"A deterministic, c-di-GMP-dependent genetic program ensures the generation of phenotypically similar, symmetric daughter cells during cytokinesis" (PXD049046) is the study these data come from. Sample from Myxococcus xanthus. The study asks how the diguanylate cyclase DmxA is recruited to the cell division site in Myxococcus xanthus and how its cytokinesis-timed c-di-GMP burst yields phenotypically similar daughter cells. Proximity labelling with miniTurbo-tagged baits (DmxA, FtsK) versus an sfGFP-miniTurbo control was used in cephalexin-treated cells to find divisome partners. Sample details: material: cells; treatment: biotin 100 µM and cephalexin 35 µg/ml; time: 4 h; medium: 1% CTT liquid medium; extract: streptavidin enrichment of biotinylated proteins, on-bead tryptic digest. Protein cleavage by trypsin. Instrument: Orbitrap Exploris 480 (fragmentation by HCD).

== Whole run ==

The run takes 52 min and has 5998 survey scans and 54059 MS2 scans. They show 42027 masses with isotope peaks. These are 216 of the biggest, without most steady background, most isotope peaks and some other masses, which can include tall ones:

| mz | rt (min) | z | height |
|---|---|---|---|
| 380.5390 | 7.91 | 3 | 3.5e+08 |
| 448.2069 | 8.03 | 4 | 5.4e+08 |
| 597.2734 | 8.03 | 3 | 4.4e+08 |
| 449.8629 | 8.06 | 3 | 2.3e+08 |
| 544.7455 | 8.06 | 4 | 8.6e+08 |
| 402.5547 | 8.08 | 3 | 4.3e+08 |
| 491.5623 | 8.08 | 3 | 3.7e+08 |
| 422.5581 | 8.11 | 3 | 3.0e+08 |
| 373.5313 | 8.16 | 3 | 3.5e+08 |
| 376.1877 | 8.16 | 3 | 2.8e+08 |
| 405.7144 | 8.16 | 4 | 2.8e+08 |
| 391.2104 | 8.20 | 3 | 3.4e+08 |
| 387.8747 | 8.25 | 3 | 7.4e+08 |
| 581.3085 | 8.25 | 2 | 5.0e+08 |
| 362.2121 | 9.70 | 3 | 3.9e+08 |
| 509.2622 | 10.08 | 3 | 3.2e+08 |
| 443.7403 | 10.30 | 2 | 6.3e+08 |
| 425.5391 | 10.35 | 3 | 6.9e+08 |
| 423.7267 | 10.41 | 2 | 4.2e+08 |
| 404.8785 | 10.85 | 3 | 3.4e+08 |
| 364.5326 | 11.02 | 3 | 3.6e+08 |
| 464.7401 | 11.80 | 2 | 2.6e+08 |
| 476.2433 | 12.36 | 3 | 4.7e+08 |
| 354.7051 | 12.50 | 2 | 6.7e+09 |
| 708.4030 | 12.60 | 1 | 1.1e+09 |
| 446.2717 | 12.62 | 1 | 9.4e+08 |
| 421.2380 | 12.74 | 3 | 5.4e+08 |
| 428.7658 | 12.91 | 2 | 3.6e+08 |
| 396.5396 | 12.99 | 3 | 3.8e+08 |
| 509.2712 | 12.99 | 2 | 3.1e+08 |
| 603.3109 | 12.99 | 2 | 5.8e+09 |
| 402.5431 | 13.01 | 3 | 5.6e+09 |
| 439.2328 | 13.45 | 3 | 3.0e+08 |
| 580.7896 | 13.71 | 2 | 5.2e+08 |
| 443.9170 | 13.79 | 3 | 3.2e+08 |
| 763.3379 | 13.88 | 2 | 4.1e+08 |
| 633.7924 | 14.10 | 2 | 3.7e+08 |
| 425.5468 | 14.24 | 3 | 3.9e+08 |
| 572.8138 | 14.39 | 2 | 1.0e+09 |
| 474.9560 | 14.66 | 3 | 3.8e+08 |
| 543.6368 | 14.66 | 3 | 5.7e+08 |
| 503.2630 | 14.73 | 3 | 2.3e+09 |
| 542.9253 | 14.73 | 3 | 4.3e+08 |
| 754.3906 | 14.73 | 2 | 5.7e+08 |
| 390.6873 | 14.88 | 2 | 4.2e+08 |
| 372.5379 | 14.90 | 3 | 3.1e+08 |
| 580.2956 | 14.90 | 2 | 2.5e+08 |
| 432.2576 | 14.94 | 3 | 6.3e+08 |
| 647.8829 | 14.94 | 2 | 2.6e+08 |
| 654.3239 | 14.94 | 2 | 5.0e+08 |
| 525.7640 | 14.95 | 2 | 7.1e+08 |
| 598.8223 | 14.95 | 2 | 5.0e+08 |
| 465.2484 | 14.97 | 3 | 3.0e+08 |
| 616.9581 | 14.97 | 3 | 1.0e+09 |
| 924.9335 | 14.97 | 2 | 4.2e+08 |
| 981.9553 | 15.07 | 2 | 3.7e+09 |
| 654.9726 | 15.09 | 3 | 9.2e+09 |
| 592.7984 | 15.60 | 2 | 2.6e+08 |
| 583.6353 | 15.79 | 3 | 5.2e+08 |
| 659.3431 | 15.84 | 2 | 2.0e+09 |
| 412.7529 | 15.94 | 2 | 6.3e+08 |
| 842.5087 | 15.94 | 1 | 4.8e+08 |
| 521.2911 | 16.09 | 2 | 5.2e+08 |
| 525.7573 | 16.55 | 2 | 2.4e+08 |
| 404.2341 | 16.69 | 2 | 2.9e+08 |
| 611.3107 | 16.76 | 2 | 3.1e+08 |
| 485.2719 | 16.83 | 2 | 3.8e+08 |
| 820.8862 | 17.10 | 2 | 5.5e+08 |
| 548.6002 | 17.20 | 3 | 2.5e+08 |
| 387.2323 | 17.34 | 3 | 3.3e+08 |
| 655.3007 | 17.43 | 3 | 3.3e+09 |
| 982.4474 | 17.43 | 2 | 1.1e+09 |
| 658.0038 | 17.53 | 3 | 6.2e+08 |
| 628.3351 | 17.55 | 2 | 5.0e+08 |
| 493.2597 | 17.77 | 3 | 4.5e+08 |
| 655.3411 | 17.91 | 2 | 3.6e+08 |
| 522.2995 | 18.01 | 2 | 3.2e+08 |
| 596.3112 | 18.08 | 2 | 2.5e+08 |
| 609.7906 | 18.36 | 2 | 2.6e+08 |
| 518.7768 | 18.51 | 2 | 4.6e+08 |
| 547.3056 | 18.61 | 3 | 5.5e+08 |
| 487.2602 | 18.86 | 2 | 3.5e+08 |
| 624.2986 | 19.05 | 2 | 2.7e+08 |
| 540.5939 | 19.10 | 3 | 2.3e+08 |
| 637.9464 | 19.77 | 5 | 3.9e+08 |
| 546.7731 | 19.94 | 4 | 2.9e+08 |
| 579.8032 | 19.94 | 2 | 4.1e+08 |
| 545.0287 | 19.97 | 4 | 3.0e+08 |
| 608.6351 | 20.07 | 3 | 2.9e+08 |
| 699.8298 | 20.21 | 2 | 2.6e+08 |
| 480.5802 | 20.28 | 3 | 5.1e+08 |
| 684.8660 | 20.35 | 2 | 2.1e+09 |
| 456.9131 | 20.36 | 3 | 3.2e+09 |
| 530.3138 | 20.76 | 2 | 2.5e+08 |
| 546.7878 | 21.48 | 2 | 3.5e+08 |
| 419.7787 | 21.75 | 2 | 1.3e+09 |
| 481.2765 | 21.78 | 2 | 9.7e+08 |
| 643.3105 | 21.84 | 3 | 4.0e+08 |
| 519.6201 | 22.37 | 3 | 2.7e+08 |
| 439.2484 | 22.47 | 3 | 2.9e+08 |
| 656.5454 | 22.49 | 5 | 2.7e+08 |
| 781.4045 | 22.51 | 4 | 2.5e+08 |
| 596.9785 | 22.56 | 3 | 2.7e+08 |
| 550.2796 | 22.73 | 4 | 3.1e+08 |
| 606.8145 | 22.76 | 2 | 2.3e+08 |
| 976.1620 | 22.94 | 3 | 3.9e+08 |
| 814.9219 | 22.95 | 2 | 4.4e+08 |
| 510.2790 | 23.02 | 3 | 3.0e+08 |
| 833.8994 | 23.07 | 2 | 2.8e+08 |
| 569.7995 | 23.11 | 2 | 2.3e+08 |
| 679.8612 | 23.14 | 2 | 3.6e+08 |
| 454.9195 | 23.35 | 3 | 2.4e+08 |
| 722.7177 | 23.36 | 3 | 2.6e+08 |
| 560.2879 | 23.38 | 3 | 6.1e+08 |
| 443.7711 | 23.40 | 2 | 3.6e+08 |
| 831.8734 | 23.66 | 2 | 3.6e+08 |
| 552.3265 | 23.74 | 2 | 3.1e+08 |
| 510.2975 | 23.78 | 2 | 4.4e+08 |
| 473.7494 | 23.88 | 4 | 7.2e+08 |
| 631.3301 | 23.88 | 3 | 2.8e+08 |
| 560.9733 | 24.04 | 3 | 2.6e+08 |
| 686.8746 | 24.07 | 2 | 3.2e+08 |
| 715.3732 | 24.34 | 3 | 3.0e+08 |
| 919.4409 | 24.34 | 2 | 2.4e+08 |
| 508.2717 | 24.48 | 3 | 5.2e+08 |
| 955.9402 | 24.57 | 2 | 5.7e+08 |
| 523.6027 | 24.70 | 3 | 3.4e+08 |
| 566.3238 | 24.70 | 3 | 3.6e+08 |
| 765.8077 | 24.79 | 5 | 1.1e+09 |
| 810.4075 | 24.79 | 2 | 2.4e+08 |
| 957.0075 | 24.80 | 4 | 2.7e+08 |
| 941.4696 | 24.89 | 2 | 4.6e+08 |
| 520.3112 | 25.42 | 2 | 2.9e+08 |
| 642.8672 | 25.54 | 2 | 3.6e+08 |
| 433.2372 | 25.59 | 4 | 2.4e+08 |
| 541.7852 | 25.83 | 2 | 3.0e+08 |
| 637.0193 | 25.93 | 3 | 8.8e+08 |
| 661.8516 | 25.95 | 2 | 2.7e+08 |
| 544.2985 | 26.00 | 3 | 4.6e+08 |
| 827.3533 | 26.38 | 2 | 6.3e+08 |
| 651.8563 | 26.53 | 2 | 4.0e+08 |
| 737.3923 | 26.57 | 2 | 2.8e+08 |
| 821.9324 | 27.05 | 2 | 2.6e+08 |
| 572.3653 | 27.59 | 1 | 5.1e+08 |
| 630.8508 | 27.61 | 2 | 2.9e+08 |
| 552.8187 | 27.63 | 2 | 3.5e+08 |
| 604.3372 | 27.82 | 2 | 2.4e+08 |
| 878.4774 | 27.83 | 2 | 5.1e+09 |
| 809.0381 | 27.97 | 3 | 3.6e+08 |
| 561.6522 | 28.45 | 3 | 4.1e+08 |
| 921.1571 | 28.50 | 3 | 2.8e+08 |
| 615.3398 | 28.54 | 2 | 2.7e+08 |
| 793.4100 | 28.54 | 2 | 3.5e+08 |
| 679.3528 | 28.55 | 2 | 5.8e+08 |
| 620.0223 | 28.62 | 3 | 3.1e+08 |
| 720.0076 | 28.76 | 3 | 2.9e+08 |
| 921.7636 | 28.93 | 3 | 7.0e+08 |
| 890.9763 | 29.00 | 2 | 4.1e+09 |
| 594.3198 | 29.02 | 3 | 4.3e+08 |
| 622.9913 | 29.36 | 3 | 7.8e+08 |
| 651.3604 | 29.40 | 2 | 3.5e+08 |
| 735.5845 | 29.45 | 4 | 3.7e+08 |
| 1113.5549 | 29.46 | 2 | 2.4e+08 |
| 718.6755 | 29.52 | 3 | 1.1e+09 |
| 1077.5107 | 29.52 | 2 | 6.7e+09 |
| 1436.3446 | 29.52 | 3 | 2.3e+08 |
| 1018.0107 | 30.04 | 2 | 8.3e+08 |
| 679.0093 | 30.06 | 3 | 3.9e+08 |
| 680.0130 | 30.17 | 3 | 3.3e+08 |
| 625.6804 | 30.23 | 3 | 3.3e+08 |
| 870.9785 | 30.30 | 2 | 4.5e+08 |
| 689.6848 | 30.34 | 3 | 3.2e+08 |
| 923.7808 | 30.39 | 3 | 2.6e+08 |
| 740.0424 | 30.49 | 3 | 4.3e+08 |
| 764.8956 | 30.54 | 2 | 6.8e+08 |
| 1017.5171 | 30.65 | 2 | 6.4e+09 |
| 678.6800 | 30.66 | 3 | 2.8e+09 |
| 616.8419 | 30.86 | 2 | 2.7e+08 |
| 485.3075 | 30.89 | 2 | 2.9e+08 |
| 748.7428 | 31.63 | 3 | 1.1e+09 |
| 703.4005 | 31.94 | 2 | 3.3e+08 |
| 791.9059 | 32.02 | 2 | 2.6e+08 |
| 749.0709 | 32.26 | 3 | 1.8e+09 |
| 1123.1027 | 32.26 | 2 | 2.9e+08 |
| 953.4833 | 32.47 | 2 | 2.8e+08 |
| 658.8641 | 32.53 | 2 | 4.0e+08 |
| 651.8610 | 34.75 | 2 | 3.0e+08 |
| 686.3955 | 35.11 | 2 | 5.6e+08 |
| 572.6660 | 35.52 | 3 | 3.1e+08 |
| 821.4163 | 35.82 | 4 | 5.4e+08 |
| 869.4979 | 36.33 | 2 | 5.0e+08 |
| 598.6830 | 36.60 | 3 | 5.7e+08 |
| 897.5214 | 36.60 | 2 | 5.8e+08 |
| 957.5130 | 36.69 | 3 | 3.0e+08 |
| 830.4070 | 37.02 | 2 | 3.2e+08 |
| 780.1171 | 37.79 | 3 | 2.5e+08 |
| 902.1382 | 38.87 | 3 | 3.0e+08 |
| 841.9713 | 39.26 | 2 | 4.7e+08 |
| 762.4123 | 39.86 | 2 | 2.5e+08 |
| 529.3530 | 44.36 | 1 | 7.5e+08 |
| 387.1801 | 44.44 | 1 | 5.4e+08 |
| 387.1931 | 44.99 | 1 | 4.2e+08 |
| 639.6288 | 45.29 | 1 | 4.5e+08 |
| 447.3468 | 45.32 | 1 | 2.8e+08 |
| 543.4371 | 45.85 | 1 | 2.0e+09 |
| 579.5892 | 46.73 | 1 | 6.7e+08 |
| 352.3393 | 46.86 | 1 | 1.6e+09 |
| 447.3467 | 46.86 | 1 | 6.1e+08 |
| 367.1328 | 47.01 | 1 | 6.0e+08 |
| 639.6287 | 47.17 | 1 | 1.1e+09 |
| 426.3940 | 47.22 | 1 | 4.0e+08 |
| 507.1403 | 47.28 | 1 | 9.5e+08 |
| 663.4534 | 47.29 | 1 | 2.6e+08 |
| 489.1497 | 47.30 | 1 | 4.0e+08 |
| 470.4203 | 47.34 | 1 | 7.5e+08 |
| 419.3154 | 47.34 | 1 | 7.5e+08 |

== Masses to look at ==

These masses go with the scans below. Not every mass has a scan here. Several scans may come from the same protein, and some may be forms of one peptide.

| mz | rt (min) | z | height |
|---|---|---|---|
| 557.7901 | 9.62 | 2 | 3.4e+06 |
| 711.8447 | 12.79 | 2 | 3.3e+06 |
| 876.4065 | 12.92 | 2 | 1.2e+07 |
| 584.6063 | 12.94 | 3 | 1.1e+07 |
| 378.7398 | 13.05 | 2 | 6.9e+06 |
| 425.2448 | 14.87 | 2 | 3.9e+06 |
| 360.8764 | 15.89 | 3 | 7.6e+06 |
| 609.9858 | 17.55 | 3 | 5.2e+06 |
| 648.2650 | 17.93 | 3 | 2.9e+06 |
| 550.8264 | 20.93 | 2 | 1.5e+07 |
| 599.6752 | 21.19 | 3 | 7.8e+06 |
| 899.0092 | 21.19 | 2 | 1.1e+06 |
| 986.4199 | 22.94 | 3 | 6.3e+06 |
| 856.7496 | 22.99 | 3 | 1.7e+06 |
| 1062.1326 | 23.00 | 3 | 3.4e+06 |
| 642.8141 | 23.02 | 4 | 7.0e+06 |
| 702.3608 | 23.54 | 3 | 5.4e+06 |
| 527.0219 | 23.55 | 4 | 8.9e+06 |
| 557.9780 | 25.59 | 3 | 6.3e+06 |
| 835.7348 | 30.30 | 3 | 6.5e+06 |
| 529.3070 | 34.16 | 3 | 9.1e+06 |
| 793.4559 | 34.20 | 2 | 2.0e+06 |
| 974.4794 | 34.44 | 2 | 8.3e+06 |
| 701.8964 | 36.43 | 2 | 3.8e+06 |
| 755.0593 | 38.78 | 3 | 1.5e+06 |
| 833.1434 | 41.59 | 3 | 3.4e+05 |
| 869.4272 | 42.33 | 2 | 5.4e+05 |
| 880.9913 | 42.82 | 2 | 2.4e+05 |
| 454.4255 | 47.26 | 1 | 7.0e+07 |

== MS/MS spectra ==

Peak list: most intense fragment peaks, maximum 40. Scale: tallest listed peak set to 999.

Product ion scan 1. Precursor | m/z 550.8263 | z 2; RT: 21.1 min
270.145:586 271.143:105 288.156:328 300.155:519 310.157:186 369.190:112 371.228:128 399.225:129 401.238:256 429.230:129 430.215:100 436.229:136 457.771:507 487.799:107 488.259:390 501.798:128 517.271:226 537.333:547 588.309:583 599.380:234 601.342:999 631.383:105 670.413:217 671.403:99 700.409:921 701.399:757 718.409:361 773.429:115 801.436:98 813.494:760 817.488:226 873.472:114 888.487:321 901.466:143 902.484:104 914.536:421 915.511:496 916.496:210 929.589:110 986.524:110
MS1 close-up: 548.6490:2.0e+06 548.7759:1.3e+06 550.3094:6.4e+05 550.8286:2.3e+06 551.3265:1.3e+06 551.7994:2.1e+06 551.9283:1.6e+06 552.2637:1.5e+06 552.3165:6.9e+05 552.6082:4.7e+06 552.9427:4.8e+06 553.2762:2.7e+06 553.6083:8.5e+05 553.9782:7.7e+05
Labelled peaks: y5 at 488.259; y6 +I at 601.342; y7 +V at 700.409; y8 +L at 813.494; b3 +SSI at 288.156; b4 +L at 401.238; b3-H2O at 270.145
Peptide matches:
* SSILVINAAGR (0.90)
From: Ribonuclease, Rne/Rng family (MXAN_5640, Q1D0P4)

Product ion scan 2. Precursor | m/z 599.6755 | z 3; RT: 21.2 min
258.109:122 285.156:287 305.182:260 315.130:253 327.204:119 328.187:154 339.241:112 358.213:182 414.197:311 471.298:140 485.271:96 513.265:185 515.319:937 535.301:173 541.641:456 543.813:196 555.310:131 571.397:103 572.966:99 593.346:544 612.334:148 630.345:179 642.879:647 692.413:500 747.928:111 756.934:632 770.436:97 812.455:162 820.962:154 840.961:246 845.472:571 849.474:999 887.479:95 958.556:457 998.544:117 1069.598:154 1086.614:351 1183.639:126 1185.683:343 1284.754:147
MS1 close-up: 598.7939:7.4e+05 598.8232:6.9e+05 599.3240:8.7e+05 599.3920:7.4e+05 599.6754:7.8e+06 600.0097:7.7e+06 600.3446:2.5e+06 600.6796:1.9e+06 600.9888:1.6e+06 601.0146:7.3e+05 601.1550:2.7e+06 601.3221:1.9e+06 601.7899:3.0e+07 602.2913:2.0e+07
Labelled peaks: y3 +GTK at 305.182; y5 +PI at 515.319; y6 +D at 630.345; y8 +SK at 845.472; y9 +I at 958.556; y10 +Q at 1086.614; y10 2+ at 543.813; y11 +V at 1185.683; y11 2+ at 593.346; y12 +V at 1284.754; y12 2+ at 642.879; y13 2+ +V at 692.413; y14 2+ +E at 756.934; y15 2+ +Q at 820.962; y16 2+ +G at 849.474; b3 +VGQ at 285.156; b4 +E at 414.197; b5 +V at 513.265; b6 +V at 612.334; y10-NH3 at 1069.598; y10-NH3 2+ at 535.301; y14-H2O 2+ at 747.928; y15-NH3 2+ at 812.455; y16-NH3 2+ at 840.961; a5 at 485.271; int QE at 258.109; int GQE at 315.130; int VVQ at 327.204; int EVV at 328.187
Peptide matches:
* VGQEVVVQISKDPIGTK (0.99)
From: Ribonuclease, Rne/Rng family (MXAN_5640, Q1D0P4)

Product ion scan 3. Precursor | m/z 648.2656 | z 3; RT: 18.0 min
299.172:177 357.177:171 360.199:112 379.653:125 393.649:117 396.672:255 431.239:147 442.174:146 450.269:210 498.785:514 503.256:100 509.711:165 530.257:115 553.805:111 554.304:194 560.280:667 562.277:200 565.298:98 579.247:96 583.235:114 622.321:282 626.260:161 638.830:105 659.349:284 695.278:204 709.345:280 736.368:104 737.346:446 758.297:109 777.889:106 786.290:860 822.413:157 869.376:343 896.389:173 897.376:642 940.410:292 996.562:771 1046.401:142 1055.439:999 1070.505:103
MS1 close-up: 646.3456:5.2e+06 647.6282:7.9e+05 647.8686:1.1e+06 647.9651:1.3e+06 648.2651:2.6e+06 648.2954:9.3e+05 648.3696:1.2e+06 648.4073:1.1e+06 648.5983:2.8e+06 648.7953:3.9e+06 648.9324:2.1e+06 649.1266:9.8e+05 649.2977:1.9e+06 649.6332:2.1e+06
Labelled peaks: y4 at 450.269; y5 +N(+0.98) at 565.298; y6 +G at 622.321; y7 +D at 737.346; y8 +C(+57.02) at 897.376; y10 2+ +PY at 579.247; b5 at 626.260; b6 +C(+57.02) at 786.290; b6 2+ at 393.649; b7 2+ +P at 442.174; b8 +Y at 1046.401; a6 at 758.297
Peptide matches:
* MLHEDC(+57.02)PYC(+57.02)DGN(+0.98)GFVK (0.98)
From: Ribonuclease, Rne/Rng family (MXAN_5640, Q1D0P4)

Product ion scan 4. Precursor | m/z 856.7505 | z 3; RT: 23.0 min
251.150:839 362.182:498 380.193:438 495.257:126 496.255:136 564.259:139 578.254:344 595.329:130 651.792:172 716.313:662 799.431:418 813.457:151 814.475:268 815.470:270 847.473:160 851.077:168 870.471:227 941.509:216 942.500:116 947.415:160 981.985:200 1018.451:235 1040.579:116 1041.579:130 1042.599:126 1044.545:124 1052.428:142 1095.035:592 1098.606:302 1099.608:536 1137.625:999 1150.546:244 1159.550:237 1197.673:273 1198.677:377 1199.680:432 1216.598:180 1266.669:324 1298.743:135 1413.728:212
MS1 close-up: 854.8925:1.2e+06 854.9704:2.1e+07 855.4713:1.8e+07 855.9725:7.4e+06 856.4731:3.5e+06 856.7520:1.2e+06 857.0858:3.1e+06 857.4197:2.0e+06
Labelled peaks: y7 at 799.431; y8 +A at 870.471; y9 +A at 941.509; y10 +V at 1040.579; y11 +P at 1137.625; y12 +E at 1266.669; y13 +F at 1413.728; y18 2+ at 981.985; y20 2+ +PE at 1095.035; y21 2+ +E at 1159.550; b2 +HL at 251.150; b3 +E at 380.193; b8 at 947.415; b9 +A at 1018.451; b10 2+ +H at 578.254; b11 2+ +F at 651.792; b12 2+ +E at 716.313; y21-H2O 2+ at 1150.546; b3-H2O at 362.182; precursor-NH3 3+ at 851.077; y10 isotope at 1041.579
Peptide matches:
* HLEPEPEDAHFEPVAAPTESLPR (0.99)
From: Ribonuclease, Rne/Rng family (MXAN_5640, Q1D0P4)

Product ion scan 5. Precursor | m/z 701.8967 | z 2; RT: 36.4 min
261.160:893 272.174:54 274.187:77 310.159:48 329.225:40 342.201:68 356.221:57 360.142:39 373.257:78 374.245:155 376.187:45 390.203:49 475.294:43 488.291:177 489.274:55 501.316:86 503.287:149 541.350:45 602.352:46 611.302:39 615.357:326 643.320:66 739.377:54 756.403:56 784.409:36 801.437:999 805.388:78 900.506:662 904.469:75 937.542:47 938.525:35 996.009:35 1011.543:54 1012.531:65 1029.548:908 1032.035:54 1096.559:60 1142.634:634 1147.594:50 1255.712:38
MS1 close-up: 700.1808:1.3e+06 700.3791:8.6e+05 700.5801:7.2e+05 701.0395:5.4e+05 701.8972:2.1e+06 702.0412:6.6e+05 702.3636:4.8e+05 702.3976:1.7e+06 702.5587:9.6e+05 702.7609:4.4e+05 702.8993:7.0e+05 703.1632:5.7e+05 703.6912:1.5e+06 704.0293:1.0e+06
Labelled peaks: y2 +VR at 274.187; y3 +V at 373.257; y4 +Q at 501.316; y5 +N at 615.357; y6 +W at 801.437; y7 +V at 900.506; y8 +E at 1029.548; y9 +I at 1142.634; y10 +L at 1255.712; b2 +FL at 261.160; b3 +I at 374.245; b4 +E at 503.287; b5 +V at 602.352; y6-NH3 at 784.409; y8-H2O at 1011.543; b8-H2O at 1012.531; a4 at 475.294; int IEV at 342.201; int LIE at 356.221
Peptide matches:
* FLIEVWNQVVR (0.99)
From: Ribonuclease, Rne/Rng family (MXAN_5640, Q1D0P4)

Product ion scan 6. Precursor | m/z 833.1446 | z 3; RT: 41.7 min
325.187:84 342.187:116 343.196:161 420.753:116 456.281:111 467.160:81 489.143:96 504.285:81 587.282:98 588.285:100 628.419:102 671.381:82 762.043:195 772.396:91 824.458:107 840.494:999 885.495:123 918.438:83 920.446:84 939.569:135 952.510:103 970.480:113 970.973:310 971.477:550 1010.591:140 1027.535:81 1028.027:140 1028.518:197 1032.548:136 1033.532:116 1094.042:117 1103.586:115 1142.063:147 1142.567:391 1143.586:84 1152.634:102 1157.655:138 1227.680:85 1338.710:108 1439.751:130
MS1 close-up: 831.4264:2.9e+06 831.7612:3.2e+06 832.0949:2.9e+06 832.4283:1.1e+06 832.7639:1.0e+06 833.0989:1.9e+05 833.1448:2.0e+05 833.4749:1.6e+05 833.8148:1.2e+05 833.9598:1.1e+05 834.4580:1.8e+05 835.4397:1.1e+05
Labelled peaks: y6 at 628.419; y8 +PD at 840.494; y8 2+ at 420.753; y9 +V at 939.569; y10 +A at 1010.591; y11 +F at 1157.655; b3 +LTQ at 343.196; b4 +L at 456.281; b11 at 1227.680; b3-H2O at 325.187
Peptide matches:
* LTQLPGKQDVFLFAVPDVAAVLR (0.90)
From: Oxidoreductase, FAD-binding (MXAN_6357, Q1CYP2)

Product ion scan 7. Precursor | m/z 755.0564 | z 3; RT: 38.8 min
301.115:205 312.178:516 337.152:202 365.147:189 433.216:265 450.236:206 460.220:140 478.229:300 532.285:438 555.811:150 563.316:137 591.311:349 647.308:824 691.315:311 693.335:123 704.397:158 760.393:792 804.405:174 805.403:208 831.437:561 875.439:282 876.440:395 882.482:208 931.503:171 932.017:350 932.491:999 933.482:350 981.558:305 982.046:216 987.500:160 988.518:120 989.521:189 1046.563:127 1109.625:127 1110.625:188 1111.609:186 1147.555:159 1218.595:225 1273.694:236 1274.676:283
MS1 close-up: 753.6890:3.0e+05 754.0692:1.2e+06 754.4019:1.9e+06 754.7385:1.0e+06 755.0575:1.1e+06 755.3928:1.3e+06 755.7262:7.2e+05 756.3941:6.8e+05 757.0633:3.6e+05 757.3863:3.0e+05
Labelled peaks: y4 at 433.216; y5 +V at 532.285; y6 +D at 647.308; y7 +I at 760.393; y8 +A at 831.437; y9 +T at 932.491; b4 at 365.147; b5 +L at 478.229; b6 +I at 591.311; b7 +I at 704.397; b11 at 1147.555; b12 +A at 1218.595; b5-H2O at 460.220; a4 at 337.152; a5 at 450.236; a6 at 563.316
Peptide matches:
* SGGYLIIDQAEALTAIDVNSGR (0.99)
From: Ribonuclease, Rne/Rng family (MXAN_5640, Q1D0P4)
Likely co-fragmented peptide: DGQVVIRPIMYIALTYDHR (3+, m/z 754.07): b3 at 301.115; y2 at 312.178; y5 at 691.315; y7 at 875.439; y8 at 988.518

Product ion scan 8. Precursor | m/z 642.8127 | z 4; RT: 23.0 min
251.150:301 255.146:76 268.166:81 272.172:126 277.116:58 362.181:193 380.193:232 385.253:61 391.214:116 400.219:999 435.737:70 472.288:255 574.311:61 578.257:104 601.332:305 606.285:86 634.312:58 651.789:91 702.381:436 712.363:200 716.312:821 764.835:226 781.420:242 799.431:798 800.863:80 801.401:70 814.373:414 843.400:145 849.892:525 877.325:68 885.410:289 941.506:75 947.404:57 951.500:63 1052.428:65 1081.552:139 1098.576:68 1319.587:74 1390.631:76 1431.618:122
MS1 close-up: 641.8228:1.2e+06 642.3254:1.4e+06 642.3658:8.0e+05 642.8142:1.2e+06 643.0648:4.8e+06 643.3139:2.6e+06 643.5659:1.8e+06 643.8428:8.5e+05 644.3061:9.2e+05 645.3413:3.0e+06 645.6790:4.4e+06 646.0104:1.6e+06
Same neutral mass as scan 4, at another charge and at about the same time. Recurring here: scan 4's b2, b3, b8, b10 2+, b11 2+, b12 2+, y7 and y9.
Labelled peaks: y2 +PR at 272.172; y3 +L at 385.253; y4 +S at 472.288; y5 +E at 601.332; y6 +T at 702.381; y7 +P at 799.431; y7 2+ at 400.219; y8 2+ +A at 435.737; y9 +A at 941.506; b2 +HL at 251.150; b3 +E at 380.193; b5 +PE at 606.285; b8 +PED at 947.404; b10 2+ +AH at 578.257; b11 2+ +F at 651.789; b12 +E at 1431.618; b12 2+ at 716.312; b13 2+ +P at 764.835; b14 2+ +V at 814.373; b15 2+ +A at 849.892; b16 2+ +A at 885.410; y2-NH3 at 255.146; y7-H2O at 781.420; y7-H2O 2+ at 391.214; b3-H2O at 362.181; int PVA at 268.166; int FE at 277.116
Peptide matches:
* HLEPEPEDAHFEPVAAPTESLPR (0.99)
From: Ribonuclease, Rne/Rng family (MXAN_5640, Q1D0P4)

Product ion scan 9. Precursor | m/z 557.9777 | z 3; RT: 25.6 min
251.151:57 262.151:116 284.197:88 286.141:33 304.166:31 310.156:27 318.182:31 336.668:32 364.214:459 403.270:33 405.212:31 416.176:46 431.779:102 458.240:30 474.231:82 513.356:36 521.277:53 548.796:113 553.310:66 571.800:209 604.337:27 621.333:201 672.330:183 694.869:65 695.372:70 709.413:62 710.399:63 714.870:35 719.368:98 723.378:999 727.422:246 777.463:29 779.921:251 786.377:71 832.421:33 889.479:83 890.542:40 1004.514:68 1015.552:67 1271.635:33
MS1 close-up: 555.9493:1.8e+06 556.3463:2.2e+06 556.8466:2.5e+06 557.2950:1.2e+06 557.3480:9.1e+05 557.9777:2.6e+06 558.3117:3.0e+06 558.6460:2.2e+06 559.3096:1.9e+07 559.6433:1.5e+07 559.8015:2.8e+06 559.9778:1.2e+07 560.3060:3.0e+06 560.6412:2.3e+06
Labelled peaks: y6 at 727.422; y6 2+ at 364.214; y9 2+ +AQD at 521.277; y10 2+ +T at 571.800; y11 2+ +V at 621.333; y12 2+ +F at 694.869; y13 2+ +G at 723.378; y14 2+ +L at 779.921; b3 +ILG at 284.197; y6-H2O at 709.413; y6-NH3 at 710.399; y13-NH3 2+ at 714.870; int GFV at 304.166; int LGF at 318.182; int GFVT at 405.212; int TAQD at 416.176; int PALRD at 553.310; y12 2+ isotope at 695.372
Peptide matches:
* ILGFVTAQDPALRDR (0.99)
From: Ribonuclease, Rne/Rng family (MXAN_5640, Q1D0P4)

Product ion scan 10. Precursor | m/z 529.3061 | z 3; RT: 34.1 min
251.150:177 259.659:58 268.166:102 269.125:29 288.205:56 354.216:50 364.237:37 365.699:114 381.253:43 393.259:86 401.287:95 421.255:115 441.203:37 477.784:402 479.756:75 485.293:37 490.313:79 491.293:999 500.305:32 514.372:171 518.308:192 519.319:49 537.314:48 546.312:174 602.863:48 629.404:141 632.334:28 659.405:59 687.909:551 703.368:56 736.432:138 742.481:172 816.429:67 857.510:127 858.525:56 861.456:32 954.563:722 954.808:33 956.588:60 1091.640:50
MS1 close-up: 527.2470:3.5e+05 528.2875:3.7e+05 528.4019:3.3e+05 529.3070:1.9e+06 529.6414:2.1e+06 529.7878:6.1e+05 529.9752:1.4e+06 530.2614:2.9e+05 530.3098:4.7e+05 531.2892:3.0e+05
Labelled peaks: y2 +LR at 288.205; y3 +I at 401.287; y4 +L at 514.372; y5 +D at 629.404; y6 +L at 742.481; y7 +D at 857.510; y8 +P at 954.563; y8 2+ at 477.784; y9 +H at 1091.640; y9 2+ at 546.312; y10 2+ +L at 602.863; y11 2+ +L at 659.405; y12 2+ +G at 687.909; y13 2+ +P at 736.432; y13 3+ at 491.293; b4 at 269.125; y9-H2O 2+ at 537.314; int LH at 251.150; int PGL at 268.166; int LLH at 364.237; int PGLL at 381.253; int GLLH at 421.255; int PGLLH at 518.308
Peptide matches:
* GGPGLLHPDLDLILR (0.99)
From: Ribonuclease, Rne/Rng family (MXAN_5640, Q1D0P4)

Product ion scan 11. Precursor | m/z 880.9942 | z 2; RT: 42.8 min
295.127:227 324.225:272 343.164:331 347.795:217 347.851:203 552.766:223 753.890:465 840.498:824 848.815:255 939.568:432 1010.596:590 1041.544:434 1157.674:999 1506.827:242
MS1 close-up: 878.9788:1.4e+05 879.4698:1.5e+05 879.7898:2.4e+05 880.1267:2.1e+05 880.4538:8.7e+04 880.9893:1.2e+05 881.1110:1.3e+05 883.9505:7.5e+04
Labelled peaks: y8 at 840.498; y9 +V at 939.568; y10 +A at 1010.596; y11 +F at 1157.674; b3 +QDV at 343.164
Peptide matches:
* QDVFLFAVPDVAAVLR isolated at M+1 (0.90)
From: Oxidoreductase, FAD-binding (MXAN_6357, Q1CYP2)

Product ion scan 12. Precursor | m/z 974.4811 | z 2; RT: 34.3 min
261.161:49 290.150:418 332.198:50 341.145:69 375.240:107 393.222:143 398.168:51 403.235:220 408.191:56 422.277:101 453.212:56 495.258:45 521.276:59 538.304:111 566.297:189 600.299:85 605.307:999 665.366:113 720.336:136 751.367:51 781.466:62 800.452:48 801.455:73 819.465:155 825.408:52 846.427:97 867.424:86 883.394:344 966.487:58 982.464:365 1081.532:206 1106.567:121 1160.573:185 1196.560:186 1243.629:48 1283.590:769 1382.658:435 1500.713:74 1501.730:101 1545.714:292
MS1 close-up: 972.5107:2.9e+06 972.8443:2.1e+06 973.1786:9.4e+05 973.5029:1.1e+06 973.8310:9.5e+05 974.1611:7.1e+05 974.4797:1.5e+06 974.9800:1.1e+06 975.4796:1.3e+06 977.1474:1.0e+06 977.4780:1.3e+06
Labelled peaks: y3 +FAR at 393.222; y5 +PD at 605.307; y6 +D at 720.336; y7 +Y at 883.394; y8 +V at 982.464; y9 +V at 1081.532; y10 +D at 1196.560; y11 +S at 1283.590; y12 +V at 1382.658; y13 +Y at 1545.714; b3 +AAF at 290.150; b4 +L at 403.235; b5 +Y at 566.297; b6 +V at 665.366; b8 +SD at 867.424; b9 +V at 966.487; a4 at 375.240; a5 at 538.304; int FL at 261.161; int AFL at 332.198; int AFLY at 495.258
Peptide matches:
* AAFLYVSDVVYDPDFAR (0.99)
From: Ribonuclease, Rne/Rng family (MXAN_5640, Q1D0P4)

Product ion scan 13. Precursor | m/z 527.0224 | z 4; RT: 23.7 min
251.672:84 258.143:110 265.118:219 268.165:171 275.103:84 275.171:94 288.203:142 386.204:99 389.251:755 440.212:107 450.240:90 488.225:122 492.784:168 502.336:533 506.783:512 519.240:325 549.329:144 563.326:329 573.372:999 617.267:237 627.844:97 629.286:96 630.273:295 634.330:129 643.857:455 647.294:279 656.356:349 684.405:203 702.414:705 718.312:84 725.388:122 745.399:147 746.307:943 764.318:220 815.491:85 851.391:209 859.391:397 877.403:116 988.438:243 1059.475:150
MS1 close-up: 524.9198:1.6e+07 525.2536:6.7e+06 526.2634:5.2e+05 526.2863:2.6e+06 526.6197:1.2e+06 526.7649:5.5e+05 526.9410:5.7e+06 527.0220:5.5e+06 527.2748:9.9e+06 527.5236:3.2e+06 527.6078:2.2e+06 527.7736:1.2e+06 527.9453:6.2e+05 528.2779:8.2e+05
Labelled peaks: y2 +QK at 275.171; y4 +DE at 519.240; y5 +Q at 647.294; y7 +GF at 851.391; b6 at 745.399; b8 2+ +PG at 450.240; b9 2+ +I at 506.783; b10 2+ +L at 563.326; b11 2+ +E at 627.844; b12 2+ +G at 656.356; y2-NH3 at 258.143; y3-H2O at 386.204; y5-H2O at 629.286; y5-NH3 at 630.273; int PGI at 268.165
Peptide matches:
* FRDTPKPGILEGFQDEQK (0.99)
From: Uncharacterized protein (BHS09_09700, A0AAE6KRL2)
Likely co-fragmented peptide: EYGREEIEAITLR (3+, m/z 526.94): y2 at 288.203; y3 at 389.251; y4 at 502.336; y5 at 573.372; y6 at 702.414; b6 at 764.318; b7 at 877.403

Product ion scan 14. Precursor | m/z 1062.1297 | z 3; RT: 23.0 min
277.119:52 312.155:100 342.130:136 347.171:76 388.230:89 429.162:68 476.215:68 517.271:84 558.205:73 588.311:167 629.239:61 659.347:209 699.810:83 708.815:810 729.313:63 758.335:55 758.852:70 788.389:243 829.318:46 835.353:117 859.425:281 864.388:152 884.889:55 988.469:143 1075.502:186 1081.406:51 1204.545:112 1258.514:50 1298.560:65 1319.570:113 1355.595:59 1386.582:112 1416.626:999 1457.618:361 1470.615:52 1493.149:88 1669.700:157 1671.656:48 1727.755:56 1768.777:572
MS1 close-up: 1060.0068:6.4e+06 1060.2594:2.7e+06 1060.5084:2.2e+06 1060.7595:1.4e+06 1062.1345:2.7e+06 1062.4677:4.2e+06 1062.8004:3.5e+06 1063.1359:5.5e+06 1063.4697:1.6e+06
Labelled peaks: y4 at 388.230; y5 +E at 517.271; y6 +A at 588.311; y7 +A at 659.347; y8 +E at 788.389; y9 +A at 859.425; y10 +E at 988.469; y11 +S at 1075.502; y12 +E at 1204.545; y13 +D at 1319.570; y14 +P at 1416.626; y14 2+ at 708.815; y17 2+ +PDV at 864.388; y25 2+ at 1298.560; y28 2+ +FEL at 1493.149; b3 +AQF at 347.171; b4 +E at 476.215; b12 at 1386.582; b13 +A at 1457.618; b13 2+ at 729.313; b15 +PD at 1669.700; b15 2+ at 835.353; b16 +V at 1768.777; b16 2+ at 884.889; y14-H2O 2+ at 699.810; int FE at 277.119; int PDV at 312.155; int PDE at 342.130; int PDES at 429.162; int PDESE at 558.205; int PDESEA at 629.239
Peptide matches:
* AQFELTEGEHEDAPDVPDESEAEAAEAAAR (0.99)
From: Ribonuclease, Rne/Rng family (MXAN_5640, Q1D0P4)

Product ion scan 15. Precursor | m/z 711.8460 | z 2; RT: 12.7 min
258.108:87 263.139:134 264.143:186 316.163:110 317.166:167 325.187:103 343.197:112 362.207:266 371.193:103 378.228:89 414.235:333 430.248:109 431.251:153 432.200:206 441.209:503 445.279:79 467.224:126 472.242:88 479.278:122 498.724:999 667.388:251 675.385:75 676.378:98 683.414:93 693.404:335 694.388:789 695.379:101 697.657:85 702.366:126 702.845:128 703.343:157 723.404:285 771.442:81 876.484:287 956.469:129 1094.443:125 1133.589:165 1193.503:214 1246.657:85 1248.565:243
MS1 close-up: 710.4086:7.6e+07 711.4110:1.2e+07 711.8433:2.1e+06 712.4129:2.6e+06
Labelled peaks: y3 +YER at 467.224; y6 2+ +REE at 441.209; y7 2+ +D at 498.724; b8 at 956.469; b10 +YE at 1248.565; y6-H2O 2+ at 432.200; y8-NH3 at 1094.443; y9-NH3 at 1193.503; precursor-H2O 2+ at 702.845; precursor-H2O 2+ isotope at 703.343
Peptide matches:
* LVVDDREEYER (0.90)
From: Ribonuclease, Rne/Rng family (MXAN_5640, Q1D0P4)

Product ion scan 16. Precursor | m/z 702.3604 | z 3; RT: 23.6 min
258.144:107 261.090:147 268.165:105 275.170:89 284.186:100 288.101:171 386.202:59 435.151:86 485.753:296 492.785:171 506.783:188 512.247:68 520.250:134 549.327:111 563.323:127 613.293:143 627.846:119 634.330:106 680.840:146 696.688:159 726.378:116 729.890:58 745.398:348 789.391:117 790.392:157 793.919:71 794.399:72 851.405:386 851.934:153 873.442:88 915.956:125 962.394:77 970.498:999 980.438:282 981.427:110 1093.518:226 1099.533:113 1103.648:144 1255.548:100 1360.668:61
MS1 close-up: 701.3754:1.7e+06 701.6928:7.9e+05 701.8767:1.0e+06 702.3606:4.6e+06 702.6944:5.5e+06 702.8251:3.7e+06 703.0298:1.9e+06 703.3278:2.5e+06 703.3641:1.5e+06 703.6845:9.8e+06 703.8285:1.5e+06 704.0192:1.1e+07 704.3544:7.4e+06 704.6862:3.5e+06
Same neutral mass as scan 13, in a different charge state and at about the same time. Recurring here: scan 13's b6, b9 2+, b10 2+, b11 2+ and y2.
Labelled peaks: y2 +QK at 275.170; y8 at 980.438; y9 +L at 1093.518; y12 +PGI at 1360.668; y12 2+ at 680.840; b4 at 520.250; b6 +PK at 745.398; b9 2+ +PGI at 506.783; b10 2+ +L at 563.323; b11 2+ +E at 627.846; b13 2+ +GF at 729.890; b14 2+ +Q at 793.919; b16 2+ +DE at 915.956; y2-NH3 at 258.144; y3-H2O at 386.202; y17-H2O 2+ at 970.498; precursor-NH3 3+ at 696.688; int PGI at 268.165
Peptide matches:
* FRDTPKPGILEGFQDEQK (0.90)
From: Uncharacterized protein (BHS09_09700, A0AAE6KRL2)
Likely co-fragmented peptide: SSMEPFLTYSSR (2+, m/z 702.83): b4 at 435.151; y4 at 512.247; y5 at 613.293; y6 at 726.378; y7 at 873.442; y9 at 1099.533

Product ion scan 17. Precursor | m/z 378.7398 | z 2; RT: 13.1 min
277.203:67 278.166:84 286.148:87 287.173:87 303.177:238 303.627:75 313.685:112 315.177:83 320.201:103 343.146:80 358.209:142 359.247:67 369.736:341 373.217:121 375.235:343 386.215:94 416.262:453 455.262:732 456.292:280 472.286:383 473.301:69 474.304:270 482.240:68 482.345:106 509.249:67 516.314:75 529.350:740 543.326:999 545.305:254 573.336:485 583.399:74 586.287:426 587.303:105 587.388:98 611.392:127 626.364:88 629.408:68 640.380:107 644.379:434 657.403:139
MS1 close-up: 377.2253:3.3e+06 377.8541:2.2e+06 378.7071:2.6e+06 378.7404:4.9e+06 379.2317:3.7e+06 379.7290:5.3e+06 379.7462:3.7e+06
Labelled peaks: none
Peptide matches: no peptide assigned

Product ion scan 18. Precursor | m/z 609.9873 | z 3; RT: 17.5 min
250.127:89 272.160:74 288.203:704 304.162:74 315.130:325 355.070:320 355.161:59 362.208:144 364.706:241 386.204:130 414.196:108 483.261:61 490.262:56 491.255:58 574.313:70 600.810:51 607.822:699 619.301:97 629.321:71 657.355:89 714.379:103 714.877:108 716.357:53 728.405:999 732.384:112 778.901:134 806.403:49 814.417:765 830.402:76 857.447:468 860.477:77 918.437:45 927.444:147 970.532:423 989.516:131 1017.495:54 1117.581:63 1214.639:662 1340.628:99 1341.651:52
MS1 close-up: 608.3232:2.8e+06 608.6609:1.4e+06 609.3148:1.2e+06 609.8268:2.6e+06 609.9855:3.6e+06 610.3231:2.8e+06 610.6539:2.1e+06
Labelled peaks: y2 +IR at 288.203; y4 +SD at 490.262; y5 +E at 619.301; y6 +L at 732.384; y7 +K at 860.477; y8 +E at 989.516; y9 +Q at 1117.581; y10 +P at 1214.639; y10 2+ at 607.822; y11 2+ +V at 657.355; y12 2+ +N at 714.379; y13 2+ +E at 778.901; y14 2+ +A at 814.417; b3 +TVA at 272.160; y3-NH3 at 386.204; int AEN at 315.130; int PQE at 355.161; int VAEN at 414.196; y12 2+ isotope at 714.877
Peptide matches:
* TVAENVPQEKLESDIR (0.99)
From: Ribonuclease, Rne/Rng family (MXAN_5640, Q1D0P4)
Likely co-fragmented peptide: TFIEPQQSIR (2+, m/z 609.83): b3 at 362.208; b6 at 716.357; y6 at 728.405; y7 at 857.447; y8 at 970.532

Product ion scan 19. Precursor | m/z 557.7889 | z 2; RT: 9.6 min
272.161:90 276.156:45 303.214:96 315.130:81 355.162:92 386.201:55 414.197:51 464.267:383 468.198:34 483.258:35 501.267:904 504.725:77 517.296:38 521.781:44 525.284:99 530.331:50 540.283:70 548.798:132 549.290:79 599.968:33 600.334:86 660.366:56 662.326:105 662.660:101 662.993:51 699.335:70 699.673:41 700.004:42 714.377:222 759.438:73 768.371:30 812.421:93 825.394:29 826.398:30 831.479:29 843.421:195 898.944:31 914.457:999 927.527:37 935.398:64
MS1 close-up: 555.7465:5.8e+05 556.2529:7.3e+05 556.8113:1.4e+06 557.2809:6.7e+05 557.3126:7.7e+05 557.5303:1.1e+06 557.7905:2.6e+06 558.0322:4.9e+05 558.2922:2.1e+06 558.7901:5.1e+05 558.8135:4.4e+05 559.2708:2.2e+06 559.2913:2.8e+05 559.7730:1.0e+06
Labelled peaks: y2 +EK at 276.156; y4 +PQ at 501.267; y5 +V at 600.334; y6 +N at 714.377; y7 +E at 843.421; y8 +A at 914.457; b3 +TVA at 272.161; y3-H2O at 386.201; y4-H2O at 483.258; y7-NH3 at 826.398; int AEN at 315.130; int PQE at 355.162; int VAEN at 414.197
Peptide matches:
* TVAENVPQEK (0.99)
From: Ribonuclease, Rne/Rng family (MXAN_5640, Q1D0P4)

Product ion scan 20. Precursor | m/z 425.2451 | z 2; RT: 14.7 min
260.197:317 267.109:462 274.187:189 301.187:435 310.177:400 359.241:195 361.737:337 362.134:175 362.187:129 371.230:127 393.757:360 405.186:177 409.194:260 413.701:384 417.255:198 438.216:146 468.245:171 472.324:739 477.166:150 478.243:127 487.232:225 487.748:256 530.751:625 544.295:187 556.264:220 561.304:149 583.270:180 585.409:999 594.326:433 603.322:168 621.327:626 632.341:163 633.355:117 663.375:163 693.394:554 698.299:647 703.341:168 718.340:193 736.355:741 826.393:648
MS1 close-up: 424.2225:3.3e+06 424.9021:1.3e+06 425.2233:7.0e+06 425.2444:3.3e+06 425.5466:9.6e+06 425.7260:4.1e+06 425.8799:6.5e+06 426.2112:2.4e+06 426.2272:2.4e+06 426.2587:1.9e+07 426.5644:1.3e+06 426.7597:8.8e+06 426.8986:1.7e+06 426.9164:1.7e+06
Labelled peaks: y2 +YK at 310.177; y5 +GNI at 594.326; y6 +V at 693.394
Peptide matches:
* GVVGNIYK (0.90)
From: Ribonuclease, Rne/Rng family (MXAN_5640, Q1D0P4)

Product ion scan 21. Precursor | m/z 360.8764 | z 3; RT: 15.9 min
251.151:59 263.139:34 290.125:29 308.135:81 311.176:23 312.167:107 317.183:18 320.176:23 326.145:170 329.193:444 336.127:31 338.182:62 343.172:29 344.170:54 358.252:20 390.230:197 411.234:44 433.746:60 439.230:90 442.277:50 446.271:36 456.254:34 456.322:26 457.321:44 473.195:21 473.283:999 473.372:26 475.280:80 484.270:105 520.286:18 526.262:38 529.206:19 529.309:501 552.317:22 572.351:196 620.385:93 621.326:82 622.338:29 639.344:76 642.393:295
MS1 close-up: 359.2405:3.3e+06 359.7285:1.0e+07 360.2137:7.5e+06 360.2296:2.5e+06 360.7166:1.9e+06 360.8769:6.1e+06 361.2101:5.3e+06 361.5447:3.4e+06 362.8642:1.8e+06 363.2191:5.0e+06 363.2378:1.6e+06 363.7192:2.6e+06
Labelled peaks: y3 +PGR at 329.193; y4 +I at 442.277; y5 +S at 529.309; y6 +I at 642.393; y7 2+ +H at 390.230; y8 2+ +S at 433.746; y9 2+ +T at 484.270; b4 at 439.230; b5 +I at 552.317; b6 +S at 639.344; b6 2+ at 320.176; y3-NH3 at 312.167; a4 at 411.234; int HI at 251.151; int TSH-H2O at 308.135; int TSH at 326.145; int SHI at 338.182
Peptide matches:
* LTSHISIPGR (0.99)
From: Ribonuclease, Rne/Rng family (MXAN_5640, Q1D0P4)

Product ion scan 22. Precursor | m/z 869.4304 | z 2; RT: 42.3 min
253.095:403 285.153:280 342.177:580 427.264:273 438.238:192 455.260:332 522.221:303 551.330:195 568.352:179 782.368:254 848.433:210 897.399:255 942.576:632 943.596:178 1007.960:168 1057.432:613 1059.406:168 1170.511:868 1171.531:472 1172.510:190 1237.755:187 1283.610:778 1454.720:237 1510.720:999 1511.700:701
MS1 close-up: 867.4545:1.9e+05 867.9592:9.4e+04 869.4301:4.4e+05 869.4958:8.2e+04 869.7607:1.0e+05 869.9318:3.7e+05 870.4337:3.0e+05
Labelled peaks: y4 at 522.221; y6 +FI at 782.368; y7 +D at 897.399; y8 +C(+57.02) at 1057.432; y9 +I at 1170.511; y10 +I at 1283.610; y13 +GGI at 1510.720; b3 +NIG at 285.153; b4 +G at 342.177; b5 +I at 455.260; b6 +I at 568.352; b5-NH3 at 438.238; a5 at 427.264
Peptide matches:
* NIGGIIIC(+57.02)DFIDMEK (0.99)
From: Ribonuclease, Rne/Rng family (MXAN_5640, Q1D0P4)

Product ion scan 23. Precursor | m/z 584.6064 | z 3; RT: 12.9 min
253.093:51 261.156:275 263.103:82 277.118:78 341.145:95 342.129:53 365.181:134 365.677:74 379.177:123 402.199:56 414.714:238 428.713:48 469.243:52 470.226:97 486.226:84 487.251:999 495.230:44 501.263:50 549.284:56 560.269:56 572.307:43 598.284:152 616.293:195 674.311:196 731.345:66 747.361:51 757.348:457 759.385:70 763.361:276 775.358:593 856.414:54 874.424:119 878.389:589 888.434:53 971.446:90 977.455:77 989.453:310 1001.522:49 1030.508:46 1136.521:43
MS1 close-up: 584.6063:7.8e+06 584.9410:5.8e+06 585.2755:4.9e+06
Labelled peaks: y2 +NK at 261.156; y4 +PE at 487.251; y5 +E at 616.293; y6 +F at 763.361; y7 +D at 878.389; y8 +V at 977.455; b4 at 402.199; b6 +TG at 560.269; b8 +GG at 674.311; b9 +T at 775.358; b10 +V at 874.424; b11 +D at 989.453; b11 2+ at 495.230; b12 +F at 1136.521; y4-H2O at 469.243; y4-NH3 at 470.226; y5-H2O at 598.284; b9-H2O at 757.348; b9-H2O 2+ at 379.177; b10-H2O at 856.414; b10-H2O 2+ at 428.713; b11-H2O at 971.446; a9 at 747.361; int DF at 263.103; int FE at 277.118; int PEN at 341.145
Peptide matches:
* KGTDTGGGTVDFEPENK (0.99)
From: Uncharacterized protein (BHS09_09700, A0AAE6KRL2)

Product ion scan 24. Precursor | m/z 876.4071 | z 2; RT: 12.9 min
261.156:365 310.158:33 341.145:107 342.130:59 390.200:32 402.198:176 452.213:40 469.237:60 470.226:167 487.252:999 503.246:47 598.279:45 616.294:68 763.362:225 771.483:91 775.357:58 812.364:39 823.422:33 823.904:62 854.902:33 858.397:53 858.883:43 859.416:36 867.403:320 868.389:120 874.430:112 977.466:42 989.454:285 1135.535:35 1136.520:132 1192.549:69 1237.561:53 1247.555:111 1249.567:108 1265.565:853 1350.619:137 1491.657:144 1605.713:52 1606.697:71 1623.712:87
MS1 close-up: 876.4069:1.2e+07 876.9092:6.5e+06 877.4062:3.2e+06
Same neutral mass as scan 23, in a different charge state and at about the same time. Shared peaks include scan 23's b10, b11, b12, y2, y4, y5, y6 and y8.
Labelled peaks: y2 +NK at 261.156; y3 +E at 390.200; y4 +P at 487.252; y5 +E at 616.294; y6 +F at 763.362; y8 +VD at 977.466; y10 +GT at 1135.535; y11 +G at 1192.549; y12 +G at 1249.567; y13 +T at 1350.619; y16 +GTD at 1623.712; y16 2+ at 812.364; b4 at 402.198; b5 +T at 503.246; b9 at 775.357; b10 +V at 874.430; b11 +D at 989.454; b12 +F at 1136.520; b13 +E at 1265.565; b15 +PE at 1491.657; b16 +N at 1605.713; y4-H2O at 469.237; y4-NH3 at 470.226; y5-H2O at 598.279; y16-NH3 at 1606.697; b13-H2O at 1247.555; precursor-H2O 2+ at 867.403; int PEN at 341.145
Peptide matches:
* KGTDTGGGTVDFEPENK (0.99)
From: Uncharacterized protein (BHS09_09700, A0AAE6KRL2)

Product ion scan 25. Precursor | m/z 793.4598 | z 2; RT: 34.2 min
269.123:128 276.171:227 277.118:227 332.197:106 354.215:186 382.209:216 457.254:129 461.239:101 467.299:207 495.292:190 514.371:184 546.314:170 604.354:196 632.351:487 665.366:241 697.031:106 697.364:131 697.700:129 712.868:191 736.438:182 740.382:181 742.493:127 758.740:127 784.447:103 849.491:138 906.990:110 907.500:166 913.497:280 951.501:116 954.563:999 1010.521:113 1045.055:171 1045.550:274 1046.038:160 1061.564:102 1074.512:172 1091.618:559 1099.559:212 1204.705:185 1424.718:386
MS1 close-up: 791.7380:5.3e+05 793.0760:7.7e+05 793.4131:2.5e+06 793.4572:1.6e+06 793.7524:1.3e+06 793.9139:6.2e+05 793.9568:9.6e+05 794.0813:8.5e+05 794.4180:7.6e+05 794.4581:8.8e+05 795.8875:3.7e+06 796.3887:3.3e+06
Same neutral mass as scan 10, at another charge and at about the same time. The peaks in common include scan 10's b4, y4, y8, y9, y9 2+ and y13 2+.
Labelled peaks: y4 at 514.371; y8 at 954.563; y9 +H at 1091.618; y9 2+ at 546.314; y10 +L at 1204.705; y13 2+ +PGL at 736.438; b4 at 269.123; b5 +L at 382.209; b6 +L at 495.292; b7 +H at 632.351; a5 at 354.215; a6 at 467.299; a7 at 604.354; precursor-H2O 2+ at 784.447
Peptide matches:
* GGPGLLHPDLDLILR (0.99)
From: Ribonuclease, Rne/Rng family (MXAN_5640, Q1D0P4)

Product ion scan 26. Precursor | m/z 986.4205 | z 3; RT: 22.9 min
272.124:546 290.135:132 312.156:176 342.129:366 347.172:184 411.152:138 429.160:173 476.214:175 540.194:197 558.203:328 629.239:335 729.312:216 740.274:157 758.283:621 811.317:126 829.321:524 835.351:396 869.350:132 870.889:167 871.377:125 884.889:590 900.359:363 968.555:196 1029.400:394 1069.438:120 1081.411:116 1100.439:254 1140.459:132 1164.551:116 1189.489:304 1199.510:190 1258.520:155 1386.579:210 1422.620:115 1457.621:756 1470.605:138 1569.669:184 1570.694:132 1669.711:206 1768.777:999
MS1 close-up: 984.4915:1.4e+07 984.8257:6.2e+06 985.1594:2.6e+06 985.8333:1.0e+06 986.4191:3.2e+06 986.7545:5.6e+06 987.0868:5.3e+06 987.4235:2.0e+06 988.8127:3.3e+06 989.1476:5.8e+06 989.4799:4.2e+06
Against scan 14, this peptide measures about 227.13 Da lighter. The peaks in common include that scan's b4, b12, b13, b13 2+, b15, b15 2+, b16 and b16 2+. Shifted by that mass: that scan's y5 to 290.135 (y3 here), y14 to 1189.489 (y12 here).
Labelled peaks: y3 +EAA at 290.135; y12 at 1189.489; b3 +AQF at 347.172; b4 +E at 476.214; b12 at 1386.579; b13 +A at 1457.621; b13 2+ at 729.312; b15 +PD at 1669.711; b15 2+ at 835.351; b16 +V at 1768.777; b16 2+ at 884.889; y3-H2O at 272.124; int PDV at 312.156; int PDE at 342.129; int PDES at 429.160; int PDESE at 558.203; int PDESEA at 629.239
Peptide matches:
* AQFELTEGEHEDAPDVPDESEAEAAEAA (0.90)
From: Ribonuclease, Rne/Rng family (MXAN_5640, Q1D0P4)

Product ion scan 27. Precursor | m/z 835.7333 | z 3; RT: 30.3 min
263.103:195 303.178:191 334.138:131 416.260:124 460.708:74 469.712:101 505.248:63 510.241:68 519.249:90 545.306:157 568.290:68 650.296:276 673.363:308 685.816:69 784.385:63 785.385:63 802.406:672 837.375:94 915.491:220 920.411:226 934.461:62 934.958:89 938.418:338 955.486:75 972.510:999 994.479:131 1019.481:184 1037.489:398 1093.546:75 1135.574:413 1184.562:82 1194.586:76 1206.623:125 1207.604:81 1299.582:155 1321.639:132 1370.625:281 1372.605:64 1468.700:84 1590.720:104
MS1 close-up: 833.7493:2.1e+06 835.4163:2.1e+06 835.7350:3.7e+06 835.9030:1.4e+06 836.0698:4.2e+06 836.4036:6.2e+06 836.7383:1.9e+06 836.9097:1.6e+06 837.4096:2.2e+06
Labelled peaks: y2 +QR at 303.178; y3 +L at 416.260; y4 +E at 545.306; y5 +Q at 673.363; y6 +E at 802.406; y7 +I at 915.491; y8 +G at 972.510; y9 +Y at 1135.574; y9 2+ at 568.290; y10 +A at 1206.623; y11 +D at 1321.639; y12 +F at 1468.700; y13 2+ +V at 784.385; b8 at 837.375; b9 +T at 938.418; b9 2+ at 469.712; b10 +V at 1037.489; b10 2+ at 519.249; b11 +F at 1184.562; b12 +D at 1299.582; b12 2+ at 650.296; b13 +A at 1370.625; b13 2+ at 685.816; b15 +YG at 1590.720; y6-NH3 at 785.385; y8-NH3 at 955.486; b9-H2O at 920.411; b9-H2O 2+ at 460.708; b10-H2O at 1019.481; b10-H2O 2+ at 510.241; int FD at 263.103; int FDA at 334.138
Peptide matches:
* VALHEGDDTVFDAYGIEQELQR (0.99)
From: Ribonuclease, Rne/Rng family (MXAN_5640, Q1D0P4)

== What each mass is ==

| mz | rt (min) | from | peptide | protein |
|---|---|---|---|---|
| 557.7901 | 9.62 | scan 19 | TVAENVPQEK | Ribonuclease, Rne/Rng family (Q1D0P4) |
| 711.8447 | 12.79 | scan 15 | LVVDDREEYER | Ribonuclease, Rne/Rng family (Q1D0P4) |
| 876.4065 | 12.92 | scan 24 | KGTDTGGGTVDFEPENK | Uncharacterized protein (A0AAE6KRL2) |
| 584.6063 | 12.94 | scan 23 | KGTDTGGGTVDFEPENK | Uncharacterized protein (A0AAE6KRL2) |
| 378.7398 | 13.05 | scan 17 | unknown | - |
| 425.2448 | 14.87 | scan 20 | GVVGNIYK | Ribonuclease, Rne/Rng family (Q1D0P4) |
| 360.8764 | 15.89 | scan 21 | LTSHISIPGR | Ribonuclease, Rne/Rng family (Q1D0P4) |
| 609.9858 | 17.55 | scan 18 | TVAENVPQEKLESDIR | Ribonuclease, Rne/Rng family (Q1D0P4) |
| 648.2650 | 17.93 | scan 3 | MLHEDC(+57.02)PYC(+57.02)DGN(+0.98)GFVK | Ribonuclease, Rne/Rng family (Q1D0P4) |
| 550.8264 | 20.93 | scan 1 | SSILVINAAGR | Ribonuclease, Rne/Rng family (Q1D0P4) |
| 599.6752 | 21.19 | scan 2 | VGQEVVVQISKDPIGTK | Ribonuclease, Rne/Rng family (Q1D0P4) |
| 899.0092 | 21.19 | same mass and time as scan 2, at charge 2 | VGQEVVVQISKDPIGTK | Ribonuclease, Rne/Rng family (Q1D0P4) |
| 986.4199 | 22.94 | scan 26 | AQFELTEGEHEDAPDVPDESEAEAAEAA | Ribonuclease, Rne/Rng family (Q1D0P4) |
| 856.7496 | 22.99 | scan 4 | HLEPEPEDAHFEPVAAPTESLPR | Ribonuclease, Rne/Rng family (Q1D0P4) |
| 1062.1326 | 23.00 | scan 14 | AQFELTEGEHEDAPDVPDESEAEAAEAAAR | Ribonuclease, Rne/Rng family (Q1D0P4) |
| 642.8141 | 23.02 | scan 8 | HLEPEPEDAHFEPVAAPTESLPR | Ribonuclease, Rne/Rng family (Q1D0P4) |
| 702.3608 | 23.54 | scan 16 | FRDTPKPGILEGFQDEQK | Uncharacterized protein (A0AAE6KRL2) |
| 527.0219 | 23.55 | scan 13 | FRDTPKPGILEGFQDEQK | Uncharacterized protein (A0AAE6KRL2) |
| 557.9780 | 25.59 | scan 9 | ILGFVTAQDPALRDR | Ribonuclease, Rne/Rng family (Q1D0P4) |
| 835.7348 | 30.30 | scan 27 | VALHEGDDTVFDAYGIEQELQR | Ribonuclease, Rne/Rng family (Q1D0P4) |
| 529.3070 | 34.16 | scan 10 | GGPGLLHPDLDLILR | Ribonuclease, Rne/Rng family (Q1D0P4) |
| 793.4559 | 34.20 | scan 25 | GGPGLLHPDLDLILR | Ribonuclease, Rne/Rng family (Q1D0P4) |
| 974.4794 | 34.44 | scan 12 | AAFLYVSDVVYDPDFAR | Ribonuclease, Rne/Rng family (Q1D0P4) |
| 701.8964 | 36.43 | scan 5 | FLIEVWNQVVR | Ribonuclease, Rne/Rng family (Q1D0P4) |
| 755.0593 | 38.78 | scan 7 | SGGYLIIDQAEALTAIDVNSGR | Ribonuclease, Rne/Rng family (Q1D0P4) |
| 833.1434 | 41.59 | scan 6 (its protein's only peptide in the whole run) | LTQLPGKQDVFLFAVPDVAAVLR | Oxidoreductase, FAD-binding (Q1CYP2) (rests on one peptide) |
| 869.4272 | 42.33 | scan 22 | NIGGIIIC(+57.02)DFIDMEK | Ribonuclease, Rne/Rng family (Q1D0P4) |
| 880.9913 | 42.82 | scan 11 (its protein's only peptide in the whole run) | QDVFLFAVPDVAAVLR isolated at M+1 | Oxidoreductase, FAD-binding (Q1CYP2) (rests on one peptide) |
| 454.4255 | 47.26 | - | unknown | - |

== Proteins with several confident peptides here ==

- Scans 1, 2, 3, 4, 5, 7, 8, 9, 10, 12, 14, 15, 18, 19, 20, 21, 22, 25, 26 and 27: 18 peptides of Ribonuclease, Rne/Rng family (MXAN_5640, Q1D0P4). These scans cover residues 2-12, 36-43, 65-111, 117-139, 365-381, 385-394, 438-464, 470-484, 497-544, 554-575, 605-619 and 666-681 of its 936 residues.
- Scans 6 and 11: 2 peptides of Oxidoreductase, FAD-binding (MXAN_6357, Q1CYP2). These scans cover residues 217-239 of its 468 residues.
- Scans 13, 16, 23 and 24: 2 peptides of Uncharacterized protein (BHS09_09700, A0AAE6KRL2). These scans cover residues 60-94 of its 140 residues.